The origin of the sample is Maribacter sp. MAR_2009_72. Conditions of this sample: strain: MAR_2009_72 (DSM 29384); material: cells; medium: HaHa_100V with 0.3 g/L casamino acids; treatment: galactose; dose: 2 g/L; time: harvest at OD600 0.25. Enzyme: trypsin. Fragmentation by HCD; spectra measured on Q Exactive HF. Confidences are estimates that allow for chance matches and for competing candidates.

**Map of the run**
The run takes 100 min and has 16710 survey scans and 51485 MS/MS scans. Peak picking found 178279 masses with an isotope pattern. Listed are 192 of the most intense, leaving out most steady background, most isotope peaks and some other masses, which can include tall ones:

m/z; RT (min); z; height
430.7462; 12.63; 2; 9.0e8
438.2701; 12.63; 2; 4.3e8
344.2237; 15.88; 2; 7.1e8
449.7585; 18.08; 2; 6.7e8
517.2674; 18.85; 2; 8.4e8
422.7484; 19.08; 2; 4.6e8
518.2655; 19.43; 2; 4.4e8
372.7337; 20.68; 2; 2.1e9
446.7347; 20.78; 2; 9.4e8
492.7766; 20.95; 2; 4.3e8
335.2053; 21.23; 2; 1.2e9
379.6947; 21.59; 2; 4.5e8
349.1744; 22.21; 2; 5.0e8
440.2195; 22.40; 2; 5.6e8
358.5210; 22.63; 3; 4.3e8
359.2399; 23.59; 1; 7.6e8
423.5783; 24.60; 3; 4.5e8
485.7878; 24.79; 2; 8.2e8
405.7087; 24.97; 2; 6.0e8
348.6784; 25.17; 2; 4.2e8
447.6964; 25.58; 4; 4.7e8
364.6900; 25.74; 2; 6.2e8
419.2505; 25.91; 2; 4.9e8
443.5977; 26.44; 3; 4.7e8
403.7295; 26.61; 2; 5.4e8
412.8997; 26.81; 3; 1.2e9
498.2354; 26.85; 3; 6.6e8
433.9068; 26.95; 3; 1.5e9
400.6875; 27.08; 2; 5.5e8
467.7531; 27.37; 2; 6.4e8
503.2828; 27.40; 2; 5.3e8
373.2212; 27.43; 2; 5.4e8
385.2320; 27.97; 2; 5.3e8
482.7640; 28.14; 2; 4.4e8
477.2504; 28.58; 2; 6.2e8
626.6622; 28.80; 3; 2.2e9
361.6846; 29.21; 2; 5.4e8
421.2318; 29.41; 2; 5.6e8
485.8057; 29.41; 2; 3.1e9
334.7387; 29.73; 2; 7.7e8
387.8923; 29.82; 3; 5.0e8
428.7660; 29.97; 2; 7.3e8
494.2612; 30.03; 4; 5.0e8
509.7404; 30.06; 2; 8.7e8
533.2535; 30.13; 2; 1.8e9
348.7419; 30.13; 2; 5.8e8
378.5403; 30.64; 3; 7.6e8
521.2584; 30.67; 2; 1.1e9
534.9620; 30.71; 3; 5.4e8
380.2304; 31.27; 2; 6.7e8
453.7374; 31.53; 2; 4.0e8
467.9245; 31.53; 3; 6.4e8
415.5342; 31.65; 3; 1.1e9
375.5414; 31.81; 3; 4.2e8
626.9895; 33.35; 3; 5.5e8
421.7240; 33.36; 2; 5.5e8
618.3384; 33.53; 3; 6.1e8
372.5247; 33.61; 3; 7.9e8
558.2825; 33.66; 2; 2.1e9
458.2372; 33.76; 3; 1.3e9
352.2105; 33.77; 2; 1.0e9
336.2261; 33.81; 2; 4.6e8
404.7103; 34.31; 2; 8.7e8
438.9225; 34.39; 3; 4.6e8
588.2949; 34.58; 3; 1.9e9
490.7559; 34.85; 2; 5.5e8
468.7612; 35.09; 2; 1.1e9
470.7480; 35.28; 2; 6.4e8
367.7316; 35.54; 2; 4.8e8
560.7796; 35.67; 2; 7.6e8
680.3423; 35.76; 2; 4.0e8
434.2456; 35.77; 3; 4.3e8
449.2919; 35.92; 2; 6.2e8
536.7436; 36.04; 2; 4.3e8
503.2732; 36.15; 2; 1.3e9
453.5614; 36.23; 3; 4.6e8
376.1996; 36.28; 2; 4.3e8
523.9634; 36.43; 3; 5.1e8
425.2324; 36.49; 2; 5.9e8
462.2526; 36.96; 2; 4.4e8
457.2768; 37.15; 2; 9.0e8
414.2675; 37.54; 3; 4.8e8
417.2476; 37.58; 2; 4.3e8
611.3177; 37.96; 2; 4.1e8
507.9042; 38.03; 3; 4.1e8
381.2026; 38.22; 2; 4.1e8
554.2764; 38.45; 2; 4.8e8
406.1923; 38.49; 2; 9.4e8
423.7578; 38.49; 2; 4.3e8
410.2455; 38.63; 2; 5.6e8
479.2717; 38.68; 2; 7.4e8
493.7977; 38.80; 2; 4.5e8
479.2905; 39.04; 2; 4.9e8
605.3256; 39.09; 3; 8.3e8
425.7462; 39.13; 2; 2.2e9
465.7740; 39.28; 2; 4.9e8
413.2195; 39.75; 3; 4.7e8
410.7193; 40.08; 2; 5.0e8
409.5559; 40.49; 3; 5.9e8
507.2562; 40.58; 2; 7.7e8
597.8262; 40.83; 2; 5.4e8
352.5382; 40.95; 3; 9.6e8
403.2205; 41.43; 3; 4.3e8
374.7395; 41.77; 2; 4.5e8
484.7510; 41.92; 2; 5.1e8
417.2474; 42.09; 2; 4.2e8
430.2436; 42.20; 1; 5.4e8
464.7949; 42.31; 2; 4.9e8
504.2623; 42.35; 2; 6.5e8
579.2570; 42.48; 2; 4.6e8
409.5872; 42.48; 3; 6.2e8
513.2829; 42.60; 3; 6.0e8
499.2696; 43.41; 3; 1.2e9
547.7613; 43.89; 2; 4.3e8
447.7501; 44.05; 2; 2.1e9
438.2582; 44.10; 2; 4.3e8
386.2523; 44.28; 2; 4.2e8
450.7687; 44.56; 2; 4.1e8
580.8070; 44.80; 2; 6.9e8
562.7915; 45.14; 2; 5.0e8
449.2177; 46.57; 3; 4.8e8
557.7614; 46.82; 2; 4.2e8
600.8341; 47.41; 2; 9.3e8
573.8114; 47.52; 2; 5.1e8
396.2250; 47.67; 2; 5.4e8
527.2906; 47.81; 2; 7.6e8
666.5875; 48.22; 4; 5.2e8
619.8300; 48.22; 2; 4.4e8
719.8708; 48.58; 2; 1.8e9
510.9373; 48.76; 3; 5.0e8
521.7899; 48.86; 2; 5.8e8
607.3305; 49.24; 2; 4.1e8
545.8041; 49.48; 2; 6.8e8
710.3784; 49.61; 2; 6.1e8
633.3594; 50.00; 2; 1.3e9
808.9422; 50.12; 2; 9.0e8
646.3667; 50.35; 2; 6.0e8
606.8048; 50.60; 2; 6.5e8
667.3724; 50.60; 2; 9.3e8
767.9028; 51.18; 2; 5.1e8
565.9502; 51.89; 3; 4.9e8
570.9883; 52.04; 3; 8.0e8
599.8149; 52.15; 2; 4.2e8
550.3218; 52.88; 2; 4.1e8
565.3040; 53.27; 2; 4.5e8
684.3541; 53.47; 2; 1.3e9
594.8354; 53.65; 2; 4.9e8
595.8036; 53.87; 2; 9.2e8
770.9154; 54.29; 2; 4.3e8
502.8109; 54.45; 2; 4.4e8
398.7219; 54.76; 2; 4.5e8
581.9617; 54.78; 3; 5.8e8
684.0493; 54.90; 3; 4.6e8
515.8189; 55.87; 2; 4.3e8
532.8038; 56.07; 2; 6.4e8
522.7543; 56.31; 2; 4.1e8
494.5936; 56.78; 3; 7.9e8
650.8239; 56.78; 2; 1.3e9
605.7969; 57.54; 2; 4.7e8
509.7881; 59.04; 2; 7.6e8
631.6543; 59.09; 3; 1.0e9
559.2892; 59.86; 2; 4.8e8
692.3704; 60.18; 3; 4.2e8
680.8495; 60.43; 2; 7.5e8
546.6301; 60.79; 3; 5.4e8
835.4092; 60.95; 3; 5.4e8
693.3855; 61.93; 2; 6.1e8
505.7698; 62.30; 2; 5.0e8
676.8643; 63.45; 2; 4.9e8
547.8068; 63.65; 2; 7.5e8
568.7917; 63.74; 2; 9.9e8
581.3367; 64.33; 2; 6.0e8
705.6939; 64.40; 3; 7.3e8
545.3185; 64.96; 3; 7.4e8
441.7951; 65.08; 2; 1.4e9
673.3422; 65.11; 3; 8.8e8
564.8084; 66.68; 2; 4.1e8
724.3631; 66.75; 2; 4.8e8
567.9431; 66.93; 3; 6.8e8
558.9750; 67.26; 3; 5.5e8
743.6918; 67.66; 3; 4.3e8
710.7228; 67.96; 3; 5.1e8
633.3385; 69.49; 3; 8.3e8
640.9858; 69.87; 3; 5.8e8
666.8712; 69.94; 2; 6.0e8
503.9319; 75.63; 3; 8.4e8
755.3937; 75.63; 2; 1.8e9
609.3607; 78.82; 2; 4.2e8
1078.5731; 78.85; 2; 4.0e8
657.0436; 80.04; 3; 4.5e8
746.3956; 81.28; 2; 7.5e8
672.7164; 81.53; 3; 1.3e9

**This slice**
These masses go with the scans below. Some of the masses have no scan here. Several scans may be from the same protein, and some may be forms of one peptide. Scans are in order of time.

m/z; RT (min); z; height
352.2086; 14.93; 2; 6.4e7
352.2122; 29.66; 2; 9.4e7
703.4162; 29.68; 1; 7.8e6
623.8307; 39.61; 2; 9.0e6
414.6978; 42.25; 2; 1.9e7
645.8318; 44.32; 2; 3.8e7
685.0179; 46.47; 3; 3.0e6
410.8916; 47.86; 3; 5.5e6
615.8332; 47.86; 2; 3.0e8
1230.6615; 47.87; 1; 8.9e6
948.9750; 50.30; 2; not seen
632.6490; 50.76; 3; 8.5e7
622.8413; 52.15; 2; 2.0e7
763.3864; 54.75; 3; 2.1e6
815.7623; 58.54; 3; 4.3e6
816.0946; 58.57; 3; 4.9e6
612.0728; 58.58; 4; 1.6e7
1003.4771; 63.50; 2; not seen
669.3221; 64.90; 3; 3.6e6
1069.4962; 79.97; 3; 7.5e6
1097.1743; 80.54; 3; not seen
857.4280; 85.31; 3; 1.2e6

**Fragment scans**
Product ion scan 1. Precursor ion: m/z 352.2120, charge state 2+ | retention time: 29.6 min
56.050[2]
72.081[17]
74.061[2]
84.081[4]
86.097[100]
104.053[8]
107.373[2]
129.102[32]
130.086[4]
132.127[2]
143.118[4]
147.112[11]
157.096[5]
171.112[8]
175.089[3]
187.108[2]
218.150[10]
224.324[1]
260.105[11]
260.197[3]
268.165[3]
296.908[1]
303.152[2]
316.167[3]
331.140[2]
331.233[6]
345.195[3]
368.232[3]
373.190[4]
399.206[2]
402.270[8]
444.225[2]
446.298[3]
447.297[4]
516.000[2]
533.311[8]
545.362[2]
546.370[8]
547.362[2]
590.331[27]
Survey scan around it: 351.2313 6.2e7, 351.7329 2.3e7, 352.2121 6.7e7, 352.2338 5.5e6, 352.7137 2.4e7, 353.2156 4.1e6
Ranking: {"LGMALAK": "near certain"}
From: Elongation factor G (fusA, A0A1H4N8W1, Maribacter dokdonensis)
Labelled peaks:
ion	m/z
imm. K-17	84.08
imm. L/I	86.10
imm. M	104.05
y1-18	129.10
y1-17	130.09
a2	143.12
y1	147.11
b2	171.11
y2	218.15
int(GMA)	260.11
int(MAL)	316.17
y3	331.23
a4	345.20
b4	373.19
y4	402.27
y5	533.31
y6	590.33

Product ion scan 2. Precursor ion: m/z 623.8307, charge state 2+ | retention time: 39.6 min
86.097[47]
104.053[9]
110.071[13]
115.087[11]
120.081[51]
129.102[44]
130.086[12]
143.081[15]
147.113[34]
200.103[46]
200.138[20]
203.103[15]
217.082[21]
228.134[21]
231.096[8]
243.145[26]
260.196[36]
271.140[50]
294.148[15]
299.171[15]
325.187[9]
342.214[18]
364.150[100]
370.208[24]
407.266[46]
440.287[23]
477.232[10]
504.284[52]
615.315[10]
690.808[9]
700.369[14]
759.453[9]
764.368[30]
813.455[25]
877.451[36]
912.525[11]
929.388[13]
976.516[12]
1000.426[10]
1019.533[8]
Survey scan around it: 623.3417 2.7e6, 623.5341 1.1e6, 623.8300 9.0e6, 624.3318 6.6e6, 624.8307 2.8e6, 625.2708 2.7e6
Ranking: {"AAGAVIMEPIM[+15.9949]K": "near certain"}
From: Elongation factor G (fusA, A0A1H4N8W1, Maribacter dokdonensis)
Labelled peaks:
ion	m/z
imm. L/I	86.10
imm. M	104.05
a2	115.09
y1-18	129.10
y1-17	130.09
b2	143.08
y1	147.11
b3	200.10
int(GAV)	228.13
a4	243.15
b4	271.14
y2	294.15
int(AGAV)	299.17
a5	342.21
b5	370.21
y4-64	440.29
y4	504.28
precursor-17(2+)	615.32
y6-64	700.37
y6	764.37
y7-64	813.46
y7	877.45
y8-64	912.53
y8	976.52

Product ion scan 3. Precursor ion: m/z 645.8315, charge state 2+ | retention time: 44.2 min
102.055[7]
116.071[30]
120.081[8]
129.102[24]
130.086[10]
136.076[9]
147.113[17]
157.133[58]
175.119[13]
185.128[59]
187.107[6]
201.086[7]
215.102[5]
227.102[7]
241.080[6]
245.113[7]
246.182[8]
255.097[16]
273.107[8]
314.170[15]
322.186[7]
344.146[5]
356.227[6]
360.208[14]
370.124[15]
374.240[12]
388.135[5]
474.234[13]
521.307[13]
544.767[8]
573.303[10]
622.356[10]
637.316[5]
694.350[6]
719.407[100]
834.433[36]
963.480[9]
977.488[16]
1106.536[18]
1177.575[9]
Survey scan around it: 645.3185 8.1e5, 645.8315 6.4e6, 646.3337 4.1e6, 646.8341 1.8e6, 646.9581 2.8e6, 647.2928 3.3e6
Ranking: {"LAEE[+14.0157]DPTFQVK": "very likely"}
From: Elongation factor G (fusA, A0A1H4N8W1, Maribacter dokdonensis)
Labelled peaks:
ion	m/z
imm. E	102.06
imm. F	120.08
y1-18	129.10
y1-17	130.09
y1	147.11
a2	157.13
b2	185.13
int(AE)	201.09
int(EE[+14.0157]-28)	245.11
y2	246.18
int(EE[+14.0157]-18)	255.10
int(EE[+14.0157])	273.11
b3	314.17
int(AEE[+14.0157])	344.15
y3-18	356.23
y6(2+)	360.21
int(EE[+14.0157]D-18)	370.12
y3	374.24
int(EE[+14.0157]D)	388.14
int(PTFQ)	474.23
y4	521.31
y9-18(2+)	544.77
int(PTFQV)	573.30
y5	622.36
precursor-17(2+)	637.32
y6	719.41
y7	834.43
y8	977.49
y9	1106.54
y10	1177.58

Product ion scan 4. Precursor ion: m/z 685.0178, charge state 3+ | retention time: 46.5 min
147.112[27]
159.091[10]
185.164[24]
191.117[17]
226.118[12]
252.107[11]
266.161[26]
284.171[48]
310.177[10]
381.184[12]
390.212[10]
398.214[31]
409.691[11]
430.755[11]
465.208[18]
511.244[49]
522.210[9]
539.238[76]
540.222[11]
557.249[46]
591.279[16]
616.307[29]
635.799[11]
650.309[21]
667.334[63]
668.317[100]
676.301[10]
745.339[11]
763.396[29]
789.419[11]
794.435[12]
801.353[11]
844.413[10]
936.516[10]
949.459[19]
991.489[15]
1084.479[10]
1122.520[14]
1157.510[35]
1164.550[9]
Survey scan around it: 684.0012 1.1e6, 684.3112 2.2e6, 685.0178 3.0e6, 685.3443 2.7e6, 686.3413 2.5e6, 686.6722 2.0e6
Ranking: {"REFKVEVSQGEPQVEYK with an M+1 precursor": "very likely"}
From: Elongation factor G (fusA, A0A1H4N8W1, Maribacter dokdonensis)
Labelled peaks:
ion	m/z
y1	147.11
y2	310.18
y6	763.40
b6	789.42
y8	949.46
y10	1164.55

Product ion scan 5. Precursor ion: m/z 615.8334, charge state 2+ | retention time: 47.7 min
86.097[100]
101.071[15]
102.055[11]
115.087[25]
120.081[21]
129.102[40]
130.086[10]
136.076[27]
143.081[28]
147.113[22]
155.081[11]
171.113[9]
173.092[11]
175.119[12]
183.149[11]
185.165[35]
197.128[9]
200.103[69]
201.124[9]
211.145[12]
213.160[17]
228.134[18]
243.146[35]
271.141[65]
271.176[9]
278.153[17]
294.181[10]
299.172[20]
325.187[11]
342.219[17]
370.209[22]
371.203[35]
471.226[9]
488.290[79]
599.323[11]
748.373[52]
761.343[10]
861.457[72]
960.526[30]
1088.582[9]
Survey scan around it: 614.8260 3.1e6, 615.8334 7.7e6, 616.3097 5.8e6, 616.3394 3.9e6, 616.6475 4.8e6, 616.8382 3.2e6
Compared with scan 2, this peptide measures about 15.99 Da lighter. The peaks in common include that scan's b2, b3, b4, b5 and y1. Moved by the same mass: that scan's y2 to 278.15, y4 to 488.29, y6 to 748.37, y7 to 861.46, y8 to 960.53.
Ranking: {"AAGAVIMEPIMK": "near certain"}
From: Elongation factor G (fusA, A0A1H4N8W1, Maribacter dokdonensis)
Labelled peaks:
ion	m/z
imm. L/I	86.10
imm. E	102.06
a2	115.09
y1-18	129.10
y1-17	130.09
b2	143.08
y1	147.11
int(AV)	171.11
int(PI-28)	183.15
int(VI-28)	185.17
b3	200.10
int(PI)	211.15
int(VI)	213.16
int(GAV)	228.13
a4	243.15
b4	271.14
y2	278.15
int(AGAV)	299.17
b5	370.21
int(IMEP)	471.23
y4	488.29
y5-18	599.32
y6	748.37
y7	861.46
y8	960.53
y10	1088.58

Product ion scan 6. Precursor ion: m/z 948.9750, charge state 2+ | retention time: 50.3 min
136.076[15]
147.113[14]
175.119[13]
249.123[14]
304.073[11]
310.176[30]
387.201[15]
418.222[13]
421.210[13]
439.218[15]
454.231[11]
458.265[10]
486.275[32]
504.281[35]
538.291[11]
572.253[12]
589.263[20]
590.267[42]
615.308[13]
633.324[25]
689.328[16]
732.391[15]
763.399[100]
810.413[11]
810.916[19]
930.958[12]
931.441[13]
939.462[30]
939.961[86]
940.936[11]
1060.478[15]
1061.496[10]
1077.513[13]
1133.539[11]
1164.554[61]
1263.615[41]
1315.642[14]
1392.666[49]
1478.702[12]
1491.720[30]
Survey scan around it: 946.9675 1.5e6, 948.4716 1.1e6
Ranking: {"EFKVEVSQGEPQVEYK with an M+1 precursor": "near certain"}
From: Elongation factor G (fusA, A0A1H4N8W1, Maribacter dokdonensis)
Labelled peaks:
ion	m/z
imm. Y	136.08
y1	147.11
a2	249.12
y2	310.18
b3-18	387.20
y3-18	421.21
y3	439.22
int(EPQV)	454.23
b4-18	486.28
b4	504.28
y4	538.29
b5-18	615.31
b5	633.32
b6	732.39
y6	763.40
y14(2+)	810.41
y14(2+) M+1	810.92
y8-18	931.44
precursor-18(2+)	939.46
precursor-17(2+)	939.96
y9	1077.51
b10	1133.54
y10	1164.55
y11	1263.62
y12	1392.67
y13	1491.72

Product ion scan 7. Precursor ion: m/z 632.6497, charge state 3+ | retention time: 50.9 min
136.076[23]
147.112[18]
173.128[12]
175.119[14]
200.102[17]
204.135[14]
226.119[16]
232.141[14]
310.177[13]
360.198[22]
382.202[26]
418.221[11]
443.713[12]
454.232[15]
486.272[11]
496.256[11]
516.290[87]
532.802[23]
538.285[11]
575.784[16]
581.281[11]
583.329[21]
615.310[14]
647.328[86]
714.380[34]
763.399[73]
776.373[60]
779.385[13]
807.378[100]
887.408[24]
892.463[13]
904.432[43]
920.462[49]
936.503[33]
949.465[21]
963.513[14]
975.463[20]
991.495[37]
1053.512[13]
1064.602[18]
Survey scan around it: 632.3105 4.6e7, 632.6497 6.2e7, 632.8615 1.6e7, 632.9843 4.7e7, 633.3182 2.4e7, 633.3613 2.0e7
Ranking: {"EFKVEVSQGEPQVEYK": "very likely"}
From: Elongation factor G (fusA, A0A1H4N8W1, Maribacter dokdonensis)
Labelled peaks:
ion	m/z
imm. Y	136.08
y1	147.11
y2	310.18
y6(2+)	382.20
int(EPQV)	454.23
b4-18	486.27
y4	538.29
b5-18	615.31
b6-18	714.38
y6	763.40
y8	949.47
Looks chimeric with: NFRYPEIAQEMGVQGR, 3+, precursor 632.32. Ions: y1 175.12, y2 232.14, y3 360.20, b3 418.22, y5 516.29, b4 581.28, y6 647.33, y7 776.37, b6 807.38, y8 904.43, b7 920.46, y9 975.46, b8 991.50

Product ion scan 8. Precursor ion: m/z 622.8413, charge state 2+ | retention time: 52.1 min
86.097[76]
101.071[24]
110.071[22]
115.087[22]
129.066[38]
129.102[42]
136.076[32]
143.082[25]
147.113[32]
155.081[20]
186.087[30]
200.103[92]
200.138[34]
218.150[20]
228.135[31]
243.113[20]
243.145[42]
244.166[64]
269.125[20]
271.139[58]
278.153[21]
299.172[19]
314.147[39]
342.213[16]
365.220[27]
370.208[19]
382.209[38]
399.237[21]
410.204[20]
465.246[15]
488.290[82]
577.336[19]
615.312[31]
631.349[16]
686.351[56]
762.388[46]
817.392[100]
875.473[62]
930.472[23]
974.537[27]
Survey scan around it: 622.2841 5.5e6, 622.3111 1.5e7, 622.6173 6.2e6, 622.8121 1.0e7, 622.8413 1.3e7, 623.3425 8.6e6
Against scan 5, the neutral mass is about 14.02 Da heavier. Recurring here: scan 5's b2, b3, b4, b5, y1, y2 and y4. Shifted by that mass: scan 5's y6 to 762.39, y7 to 875.47, y8 to 974.54.
Ranking: {"AAGAVIME[+14.0157]PIMK": "very likely"}
From: Elongation factor G (fusA, A0A1H4N8W1, Maribacter dokdonensis)
Labelled peaks:
ion	m/z
imm. L/I	86.10
int(AG-28)	101.07
a2	115.09
int(AG)	129.07
y1-18	129.10
b2	143.08
y1	147.11
b3	200.10
int(GAV)	228.14
a4	243.15
b4	271.14
y2	278.15
int(AGAV)	299.17
a5	342.21
b5	370.21
y4	488.29
y5	631.35
y6	762.39
y7	875.47
y8	974.54

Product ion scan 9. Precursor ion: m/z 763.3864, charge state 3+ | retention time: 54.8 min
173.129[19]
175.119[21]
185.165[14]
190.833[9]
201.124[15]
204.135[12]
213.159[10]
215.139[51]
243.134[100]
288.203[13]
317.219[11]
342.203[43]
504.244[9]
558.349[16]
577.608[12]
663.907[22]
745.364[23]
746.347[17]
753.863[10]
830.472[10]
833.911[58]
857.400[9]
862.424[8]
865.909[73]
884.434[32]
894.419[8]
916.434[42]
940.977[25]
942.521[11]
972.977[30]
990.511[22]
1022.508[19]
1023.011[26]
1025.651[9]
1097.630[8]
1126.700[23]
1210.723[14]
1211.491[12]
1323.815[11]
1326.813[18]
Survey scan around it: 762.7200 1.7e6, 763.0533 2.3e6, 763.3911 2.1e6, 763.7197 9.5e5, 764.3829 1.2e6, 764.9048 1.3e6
Ranking: {"LEVITPEENM[+15.9949]GDIVGDLNRR with an M+2 precursor": "toss-up", "IEVITPEENM[+15.9949]GDIVGDLNRR with an M+2 precursor": "toss-up"}
These differ only by I and L, which have the same mass.
From: Elongation factor G (fusA, A0A1H4N8W1, Maribacter dokdonensis)
Labelled peaks for the first candidate:
ion	m/z
y1	175.12
int(VI-28)	185.17
int(VI)	213.16
a2	215.14
b2	243.13
b3	342.20
y4	558.35
y15-64(2+)	833.91
y15-17(2+)	857.40
y15(2+)	865.91
y16-64(2+)	884.43
y16(2+)	916.43
y17-64(2+)	940.98
y17(2+)	972.98
y18-64(2+)	990.51
y18(2+)	1022.51
y18(2+) M+1	1023.01

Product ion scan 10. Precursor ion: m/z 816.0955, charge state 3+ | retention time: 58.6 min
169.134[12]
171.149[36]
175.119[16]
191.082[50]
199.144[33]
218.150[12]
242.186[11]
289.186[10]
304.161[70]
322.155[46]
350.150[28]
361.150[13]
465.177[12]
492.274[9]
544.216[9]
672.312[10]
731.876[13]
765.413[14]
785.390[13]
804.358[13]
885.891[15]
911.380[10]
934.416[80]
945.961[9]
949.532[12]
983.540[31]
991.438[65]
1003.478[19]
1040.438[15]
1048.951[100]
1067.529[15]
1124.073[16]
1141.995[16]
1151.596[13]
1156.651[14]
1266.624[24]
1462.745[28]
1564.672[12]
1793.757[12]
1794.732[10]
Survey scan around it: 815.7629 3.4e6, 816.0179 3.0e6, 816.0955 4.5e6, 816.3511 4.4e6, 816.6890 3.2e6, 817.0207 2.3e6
Ranking: {"VVLKDGSFHPVDSDALSFELAAK with an M+1 precursor": "near certain"}
From: Elongation factor G (fusA, A0A1H4N8W1, Maribacter dokdonensis)
Labelled peaks:
ion	m/z
a2	171.15
b2	199.14
y2	218.15
y3	289.19
b9(2+)	492.27
y14(2+)	731.88
y7	765.41
y18(2+)	945.96
y9	949.53
b9	983.54
y19(2+)	1003.48
y20(2+)	1067.53
y21(2+)	1124.07
y11	1151.60
y12	1266.62
y14	1462.75

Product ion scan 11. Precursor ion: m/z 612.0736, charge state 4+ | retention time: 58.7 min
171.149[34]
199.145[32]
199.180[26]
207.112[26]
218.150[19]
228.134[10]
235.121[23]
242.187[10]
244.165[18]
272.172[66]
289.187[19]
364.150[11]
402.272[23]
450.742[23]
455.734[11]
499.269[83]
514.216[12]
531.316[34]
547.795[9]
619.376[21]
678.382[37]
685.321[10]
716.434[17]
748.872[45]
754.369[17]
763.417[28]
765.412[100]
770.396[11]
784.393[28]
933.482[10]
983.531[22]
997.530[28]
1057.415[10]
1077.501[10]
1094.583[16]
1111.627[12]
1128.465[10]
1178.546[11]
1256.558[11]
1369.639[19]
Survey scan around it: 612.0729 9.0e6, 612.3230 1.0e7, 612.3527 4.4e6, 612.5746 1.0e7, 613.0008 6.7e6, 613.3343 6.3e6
Ranking: {"VVLKDGSFHPVDSDALSFELAAK": "very likely"}
From: Elongation factor G (fusA, A0A1H4N8W1, Maribacter dokdonensis)
Labelled peaks:
ion	m/z
a2	171.15
b2	199.15
y2	218.15
int(HP)	235.12
int(LK)	242.19
y3	289.19
int(SFE)	364.15
y4	402.27
int(PVDSD)	514.22
y5	531.32
y6	678.38
b14(2+)	748.87
y7	765.41
b15(2+)	784.39
b9	983.53

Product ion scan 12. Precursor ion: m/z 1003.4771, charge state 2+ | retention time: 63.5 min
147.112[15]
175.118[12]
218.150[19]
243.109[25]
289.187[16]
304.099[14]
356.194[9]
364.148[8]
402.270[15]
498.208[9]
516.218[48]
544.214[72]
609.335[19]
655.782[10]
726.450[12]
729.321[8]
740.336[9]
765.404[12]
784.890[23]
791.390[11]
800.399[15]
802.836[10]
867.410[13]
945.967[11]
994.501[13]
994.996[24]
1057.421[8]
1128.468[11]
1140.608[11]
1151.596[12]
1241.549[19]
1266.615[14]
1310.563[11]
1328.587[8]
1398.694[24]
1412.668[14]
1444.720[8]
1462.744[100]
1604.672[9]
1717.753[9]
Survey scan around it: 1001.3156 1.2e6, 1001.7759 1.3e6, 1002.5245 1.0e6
Compared with scan 11, this peptide measures about 439.33 Da lighter. Shared peaks include that scan's y2, y3, y4 and y7. Shifted by that mass: scan 11's b9 to 544.21 (b5 here).
Ranking: {"DGSFHPVDSDALSFELAAK": "near certain"}
From: Elongation factor G (fusA, A0A1H4N8W1, Maribacter dokdonensis)
Labelled peaks:
ion	m/z
y1	147.11
y2	218.15
y3	289.19
int(SFE)	364.15
y4	402.27
a5	516.22
b5	544.21
b13-18(2+)	655.78
b14-18(2+)	729.32
b7	740.34
y7	765.40
y15-18(2+)	791.39
y15(2+)	800.40
b15(2+)	802.84
y18(2+)	945.97
b10	1057.42
b11	1128.47
y11	1151.60
b12	1241.55
y12	1266.62
b13-18	1310.56
b13	1328.59
y14-18	1444.72
y14	1462.74
b15	1604.67
b16	1717.75

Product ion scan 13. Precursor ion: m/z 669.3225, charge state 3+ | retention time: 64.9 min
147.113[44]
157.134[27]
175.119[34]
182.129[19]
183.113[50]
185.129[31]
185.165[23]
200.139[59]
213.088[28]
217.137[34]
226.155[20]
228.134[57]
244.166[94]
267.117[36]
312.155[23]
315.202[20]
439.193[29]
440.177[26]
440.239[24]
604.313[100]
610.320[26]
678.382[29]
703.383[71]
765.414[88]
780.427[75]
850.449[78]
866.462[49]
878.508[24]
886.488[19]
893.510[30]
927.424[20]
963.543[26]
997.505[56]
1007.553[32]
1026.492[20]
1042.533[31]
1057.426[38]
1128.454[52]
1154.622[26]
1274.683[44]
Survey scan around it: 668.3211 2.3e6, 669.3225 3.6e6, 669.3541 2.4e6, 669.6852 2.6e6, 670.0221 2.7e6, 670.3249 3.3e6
Same neutral mass as scan 12, at another charge. Shared peaks include that scan's b10, b11, y1 and y7.
Ranking: {"DGSFHPVDSDALSFELAAK": "very likely"}
From: Elongation factor G (fusA, A0A1H4N8W1, Maribacter dokdonensis)
Labelled peaks:
ion	m/z
y1	147.11
y2-18	200.14
y6	678.38
y7	765.41
y8	878.51
b10	1057.43
b11	1128.45

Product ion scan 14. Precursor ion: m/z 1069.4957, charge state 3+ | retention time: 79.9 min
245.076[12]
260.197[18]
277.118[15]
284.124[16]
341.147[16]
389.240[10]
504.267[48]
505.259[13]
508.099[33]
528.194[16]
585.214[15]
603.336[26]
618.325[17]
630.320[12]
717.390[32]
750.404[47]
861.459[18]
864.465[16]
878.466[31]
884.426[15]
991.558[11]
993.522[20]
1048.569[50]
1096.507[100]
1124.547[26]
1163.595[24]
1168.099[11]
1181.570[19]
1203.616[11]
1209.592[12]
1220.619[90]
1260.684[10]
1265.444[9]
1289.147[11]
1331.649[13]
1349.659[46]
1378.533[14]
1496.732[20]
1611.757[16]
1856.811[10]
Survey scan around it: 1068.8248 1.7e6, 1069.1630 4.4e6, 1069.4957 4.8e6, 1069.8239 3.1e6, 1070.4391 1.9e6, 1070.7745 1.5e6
Ranking: {"GKFGDIVFEM[+15.9949]GPADDDFEGDGLQFVDEIK": "toss-up", "GKFGDIVFEMGP[+15.9949]ADDDFEGDGLQFVDEIK": "long shot"}
These differ only in where the modification sits.
From: Elongation factor G (fusA, A0A1H4N8W1, Maribacter dokdonensis)
Labelled peaks for the first candidate:
ion	m/z
int(DE)	245.08
y2	260.20
int(FE)	277.12
int(PAD)	284.12
int(GPAD)	341.15
y3	389.24
y4	504.27
y5	603.34
b6	618.33
b7	717.39
y6	750.40
b8	864.47
y7	878.47
y8	991.56
y9	1048.57
y10	1163.60
y11	1220.62
y12-18	1331.65
y12	1349.66
y13	1496.73
y14	1611.76

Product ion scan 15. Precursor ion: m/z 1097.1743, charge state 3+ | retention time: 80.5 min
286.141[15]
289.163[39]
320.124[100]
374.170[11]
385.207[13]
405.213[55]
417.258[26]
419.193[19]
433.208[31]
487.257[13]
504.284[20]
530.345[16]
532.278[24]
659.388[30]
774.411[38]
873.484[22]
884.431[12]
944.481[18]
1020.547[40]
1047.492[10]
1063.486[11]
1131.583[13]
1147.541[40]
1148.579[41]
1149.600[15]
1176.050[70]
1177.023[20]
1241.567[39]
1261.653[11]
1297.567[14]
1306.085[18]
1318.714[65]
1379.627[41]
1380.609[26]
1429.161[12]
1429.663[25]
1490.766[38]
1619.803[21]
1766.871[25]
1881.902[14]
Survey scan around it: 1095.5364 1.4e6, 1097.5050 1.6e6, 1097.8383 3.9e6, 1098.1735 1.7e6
Ranking: no peptide assigned

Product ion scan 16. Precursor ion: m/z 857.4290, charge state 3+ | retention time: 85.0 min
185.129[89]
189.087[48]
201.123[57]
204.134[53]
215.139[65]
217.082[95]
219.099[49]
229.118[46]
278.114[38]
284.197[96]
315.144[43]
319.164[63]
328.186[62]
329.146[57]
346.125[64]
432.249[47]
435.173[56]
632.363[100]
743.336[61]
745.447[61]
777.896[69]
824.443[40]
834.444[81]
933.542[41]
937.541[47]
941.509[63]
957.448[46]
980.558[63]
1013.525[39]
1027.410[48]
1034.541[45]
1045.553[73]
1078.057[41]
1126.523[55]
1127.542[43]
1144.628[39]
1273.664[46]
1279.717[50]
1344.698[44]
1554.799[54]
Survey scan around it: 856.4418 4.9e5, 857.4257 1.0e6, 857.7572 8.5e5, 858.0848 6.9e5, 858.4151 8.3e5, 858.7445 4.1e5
Ranking: {"TDEASGQTIISGMGELHLDIIVDR": "very likely"}
From: Elongation factor G (fusA, A0A1H4N8W1, Maribacter dokdonensis)
Labelled peaks:
ion	m/z
a2	189.09
b2	217.08
int(IVD)	328.19
b3	346.13
y14(2+)	777.90
y15(2+)	834.44
y17(2+)	941.51
y8	980.56
y14	1554.80
Looks chimeric with: STYAENVDFVVADLDNAISLLDGK, 3+, precursor 857.09. Ions: y2 204.13, y3 319.16, y4 432.25, y6 632.36, y7 745.45, y10 1045.55, y12 1273.66, y13 1344.70

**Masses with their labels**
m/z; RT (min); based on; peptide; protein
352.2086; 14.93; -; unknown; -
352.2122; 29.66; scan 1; LGMALAK; fusA
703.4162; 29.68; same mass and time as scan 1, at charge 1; LGMALAK; fusA
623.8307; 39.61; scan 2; AAGAVIMEPIM[+15.9949]K; fusA
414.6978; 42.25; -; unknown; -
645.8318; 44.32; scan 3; LAEE[+14.0157]DPTFQVK; fusA
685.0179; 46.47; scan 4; REFKVEVSQGEPQVEYK with an M+1 precursor; fusA
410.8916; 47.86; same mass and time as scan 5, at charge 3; AAGAVIMEPIMK; fusA
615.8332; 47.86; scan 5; AAGAVIMEPIMK; fusA
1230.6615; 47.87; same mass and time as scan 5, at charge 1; AAGAVIMEPIMK; fusA
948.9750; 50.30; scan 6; EFKVEVSQGEPQVEYK with an M+1 precursor; fusA
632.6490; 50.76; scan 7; EFKVEVSQGEPQVEYK; fusA
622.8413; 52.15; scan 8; AAGAVIME[+14.0157]PIMK; fusA
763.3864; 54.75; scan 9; LEVITPEENM[+15.9949]GDIVGDLNRR with an M+2 precursor (I or L uncertain); fusA
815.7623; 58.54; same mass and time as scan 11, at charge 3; VVLKDGSFHPVDSDALSFELAAK; fusA
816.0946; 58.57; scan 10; VVLKDGSFHPVDSDALSFELAAK with an M+1 precursor; fusA
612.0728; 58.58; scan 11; VVLKDGSFHPVDSDALSFELAAK; fusA
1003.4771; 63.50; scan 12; DGSFHPVDSDALSFELAAK; fusA
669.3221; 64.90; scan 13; DGSFHPVDSDALSFELAAK; fusA
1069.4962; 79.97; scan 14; GKFGDIVFEM[+15.9949]GPADDDFEGDGLQFVDEIK (site uncertain); fusA
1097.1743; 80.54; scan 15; unknown; -
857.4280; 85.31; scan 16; TDEASGQTIISGMGELHLDIIVDR; fusA

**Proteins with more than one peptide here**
- Scans 1, 2, 3, 4, 5, 6, 7, 8, 9, 10, 11, 12, 13, 14 and 16: 10 peptides of Elongation factor G (fusA, A0A1H4N8W1, Maribacter dokdonensis). These scans cover residues 435-476, 479-495, 516-544, 579-601 and 610-641 of its 710 residues.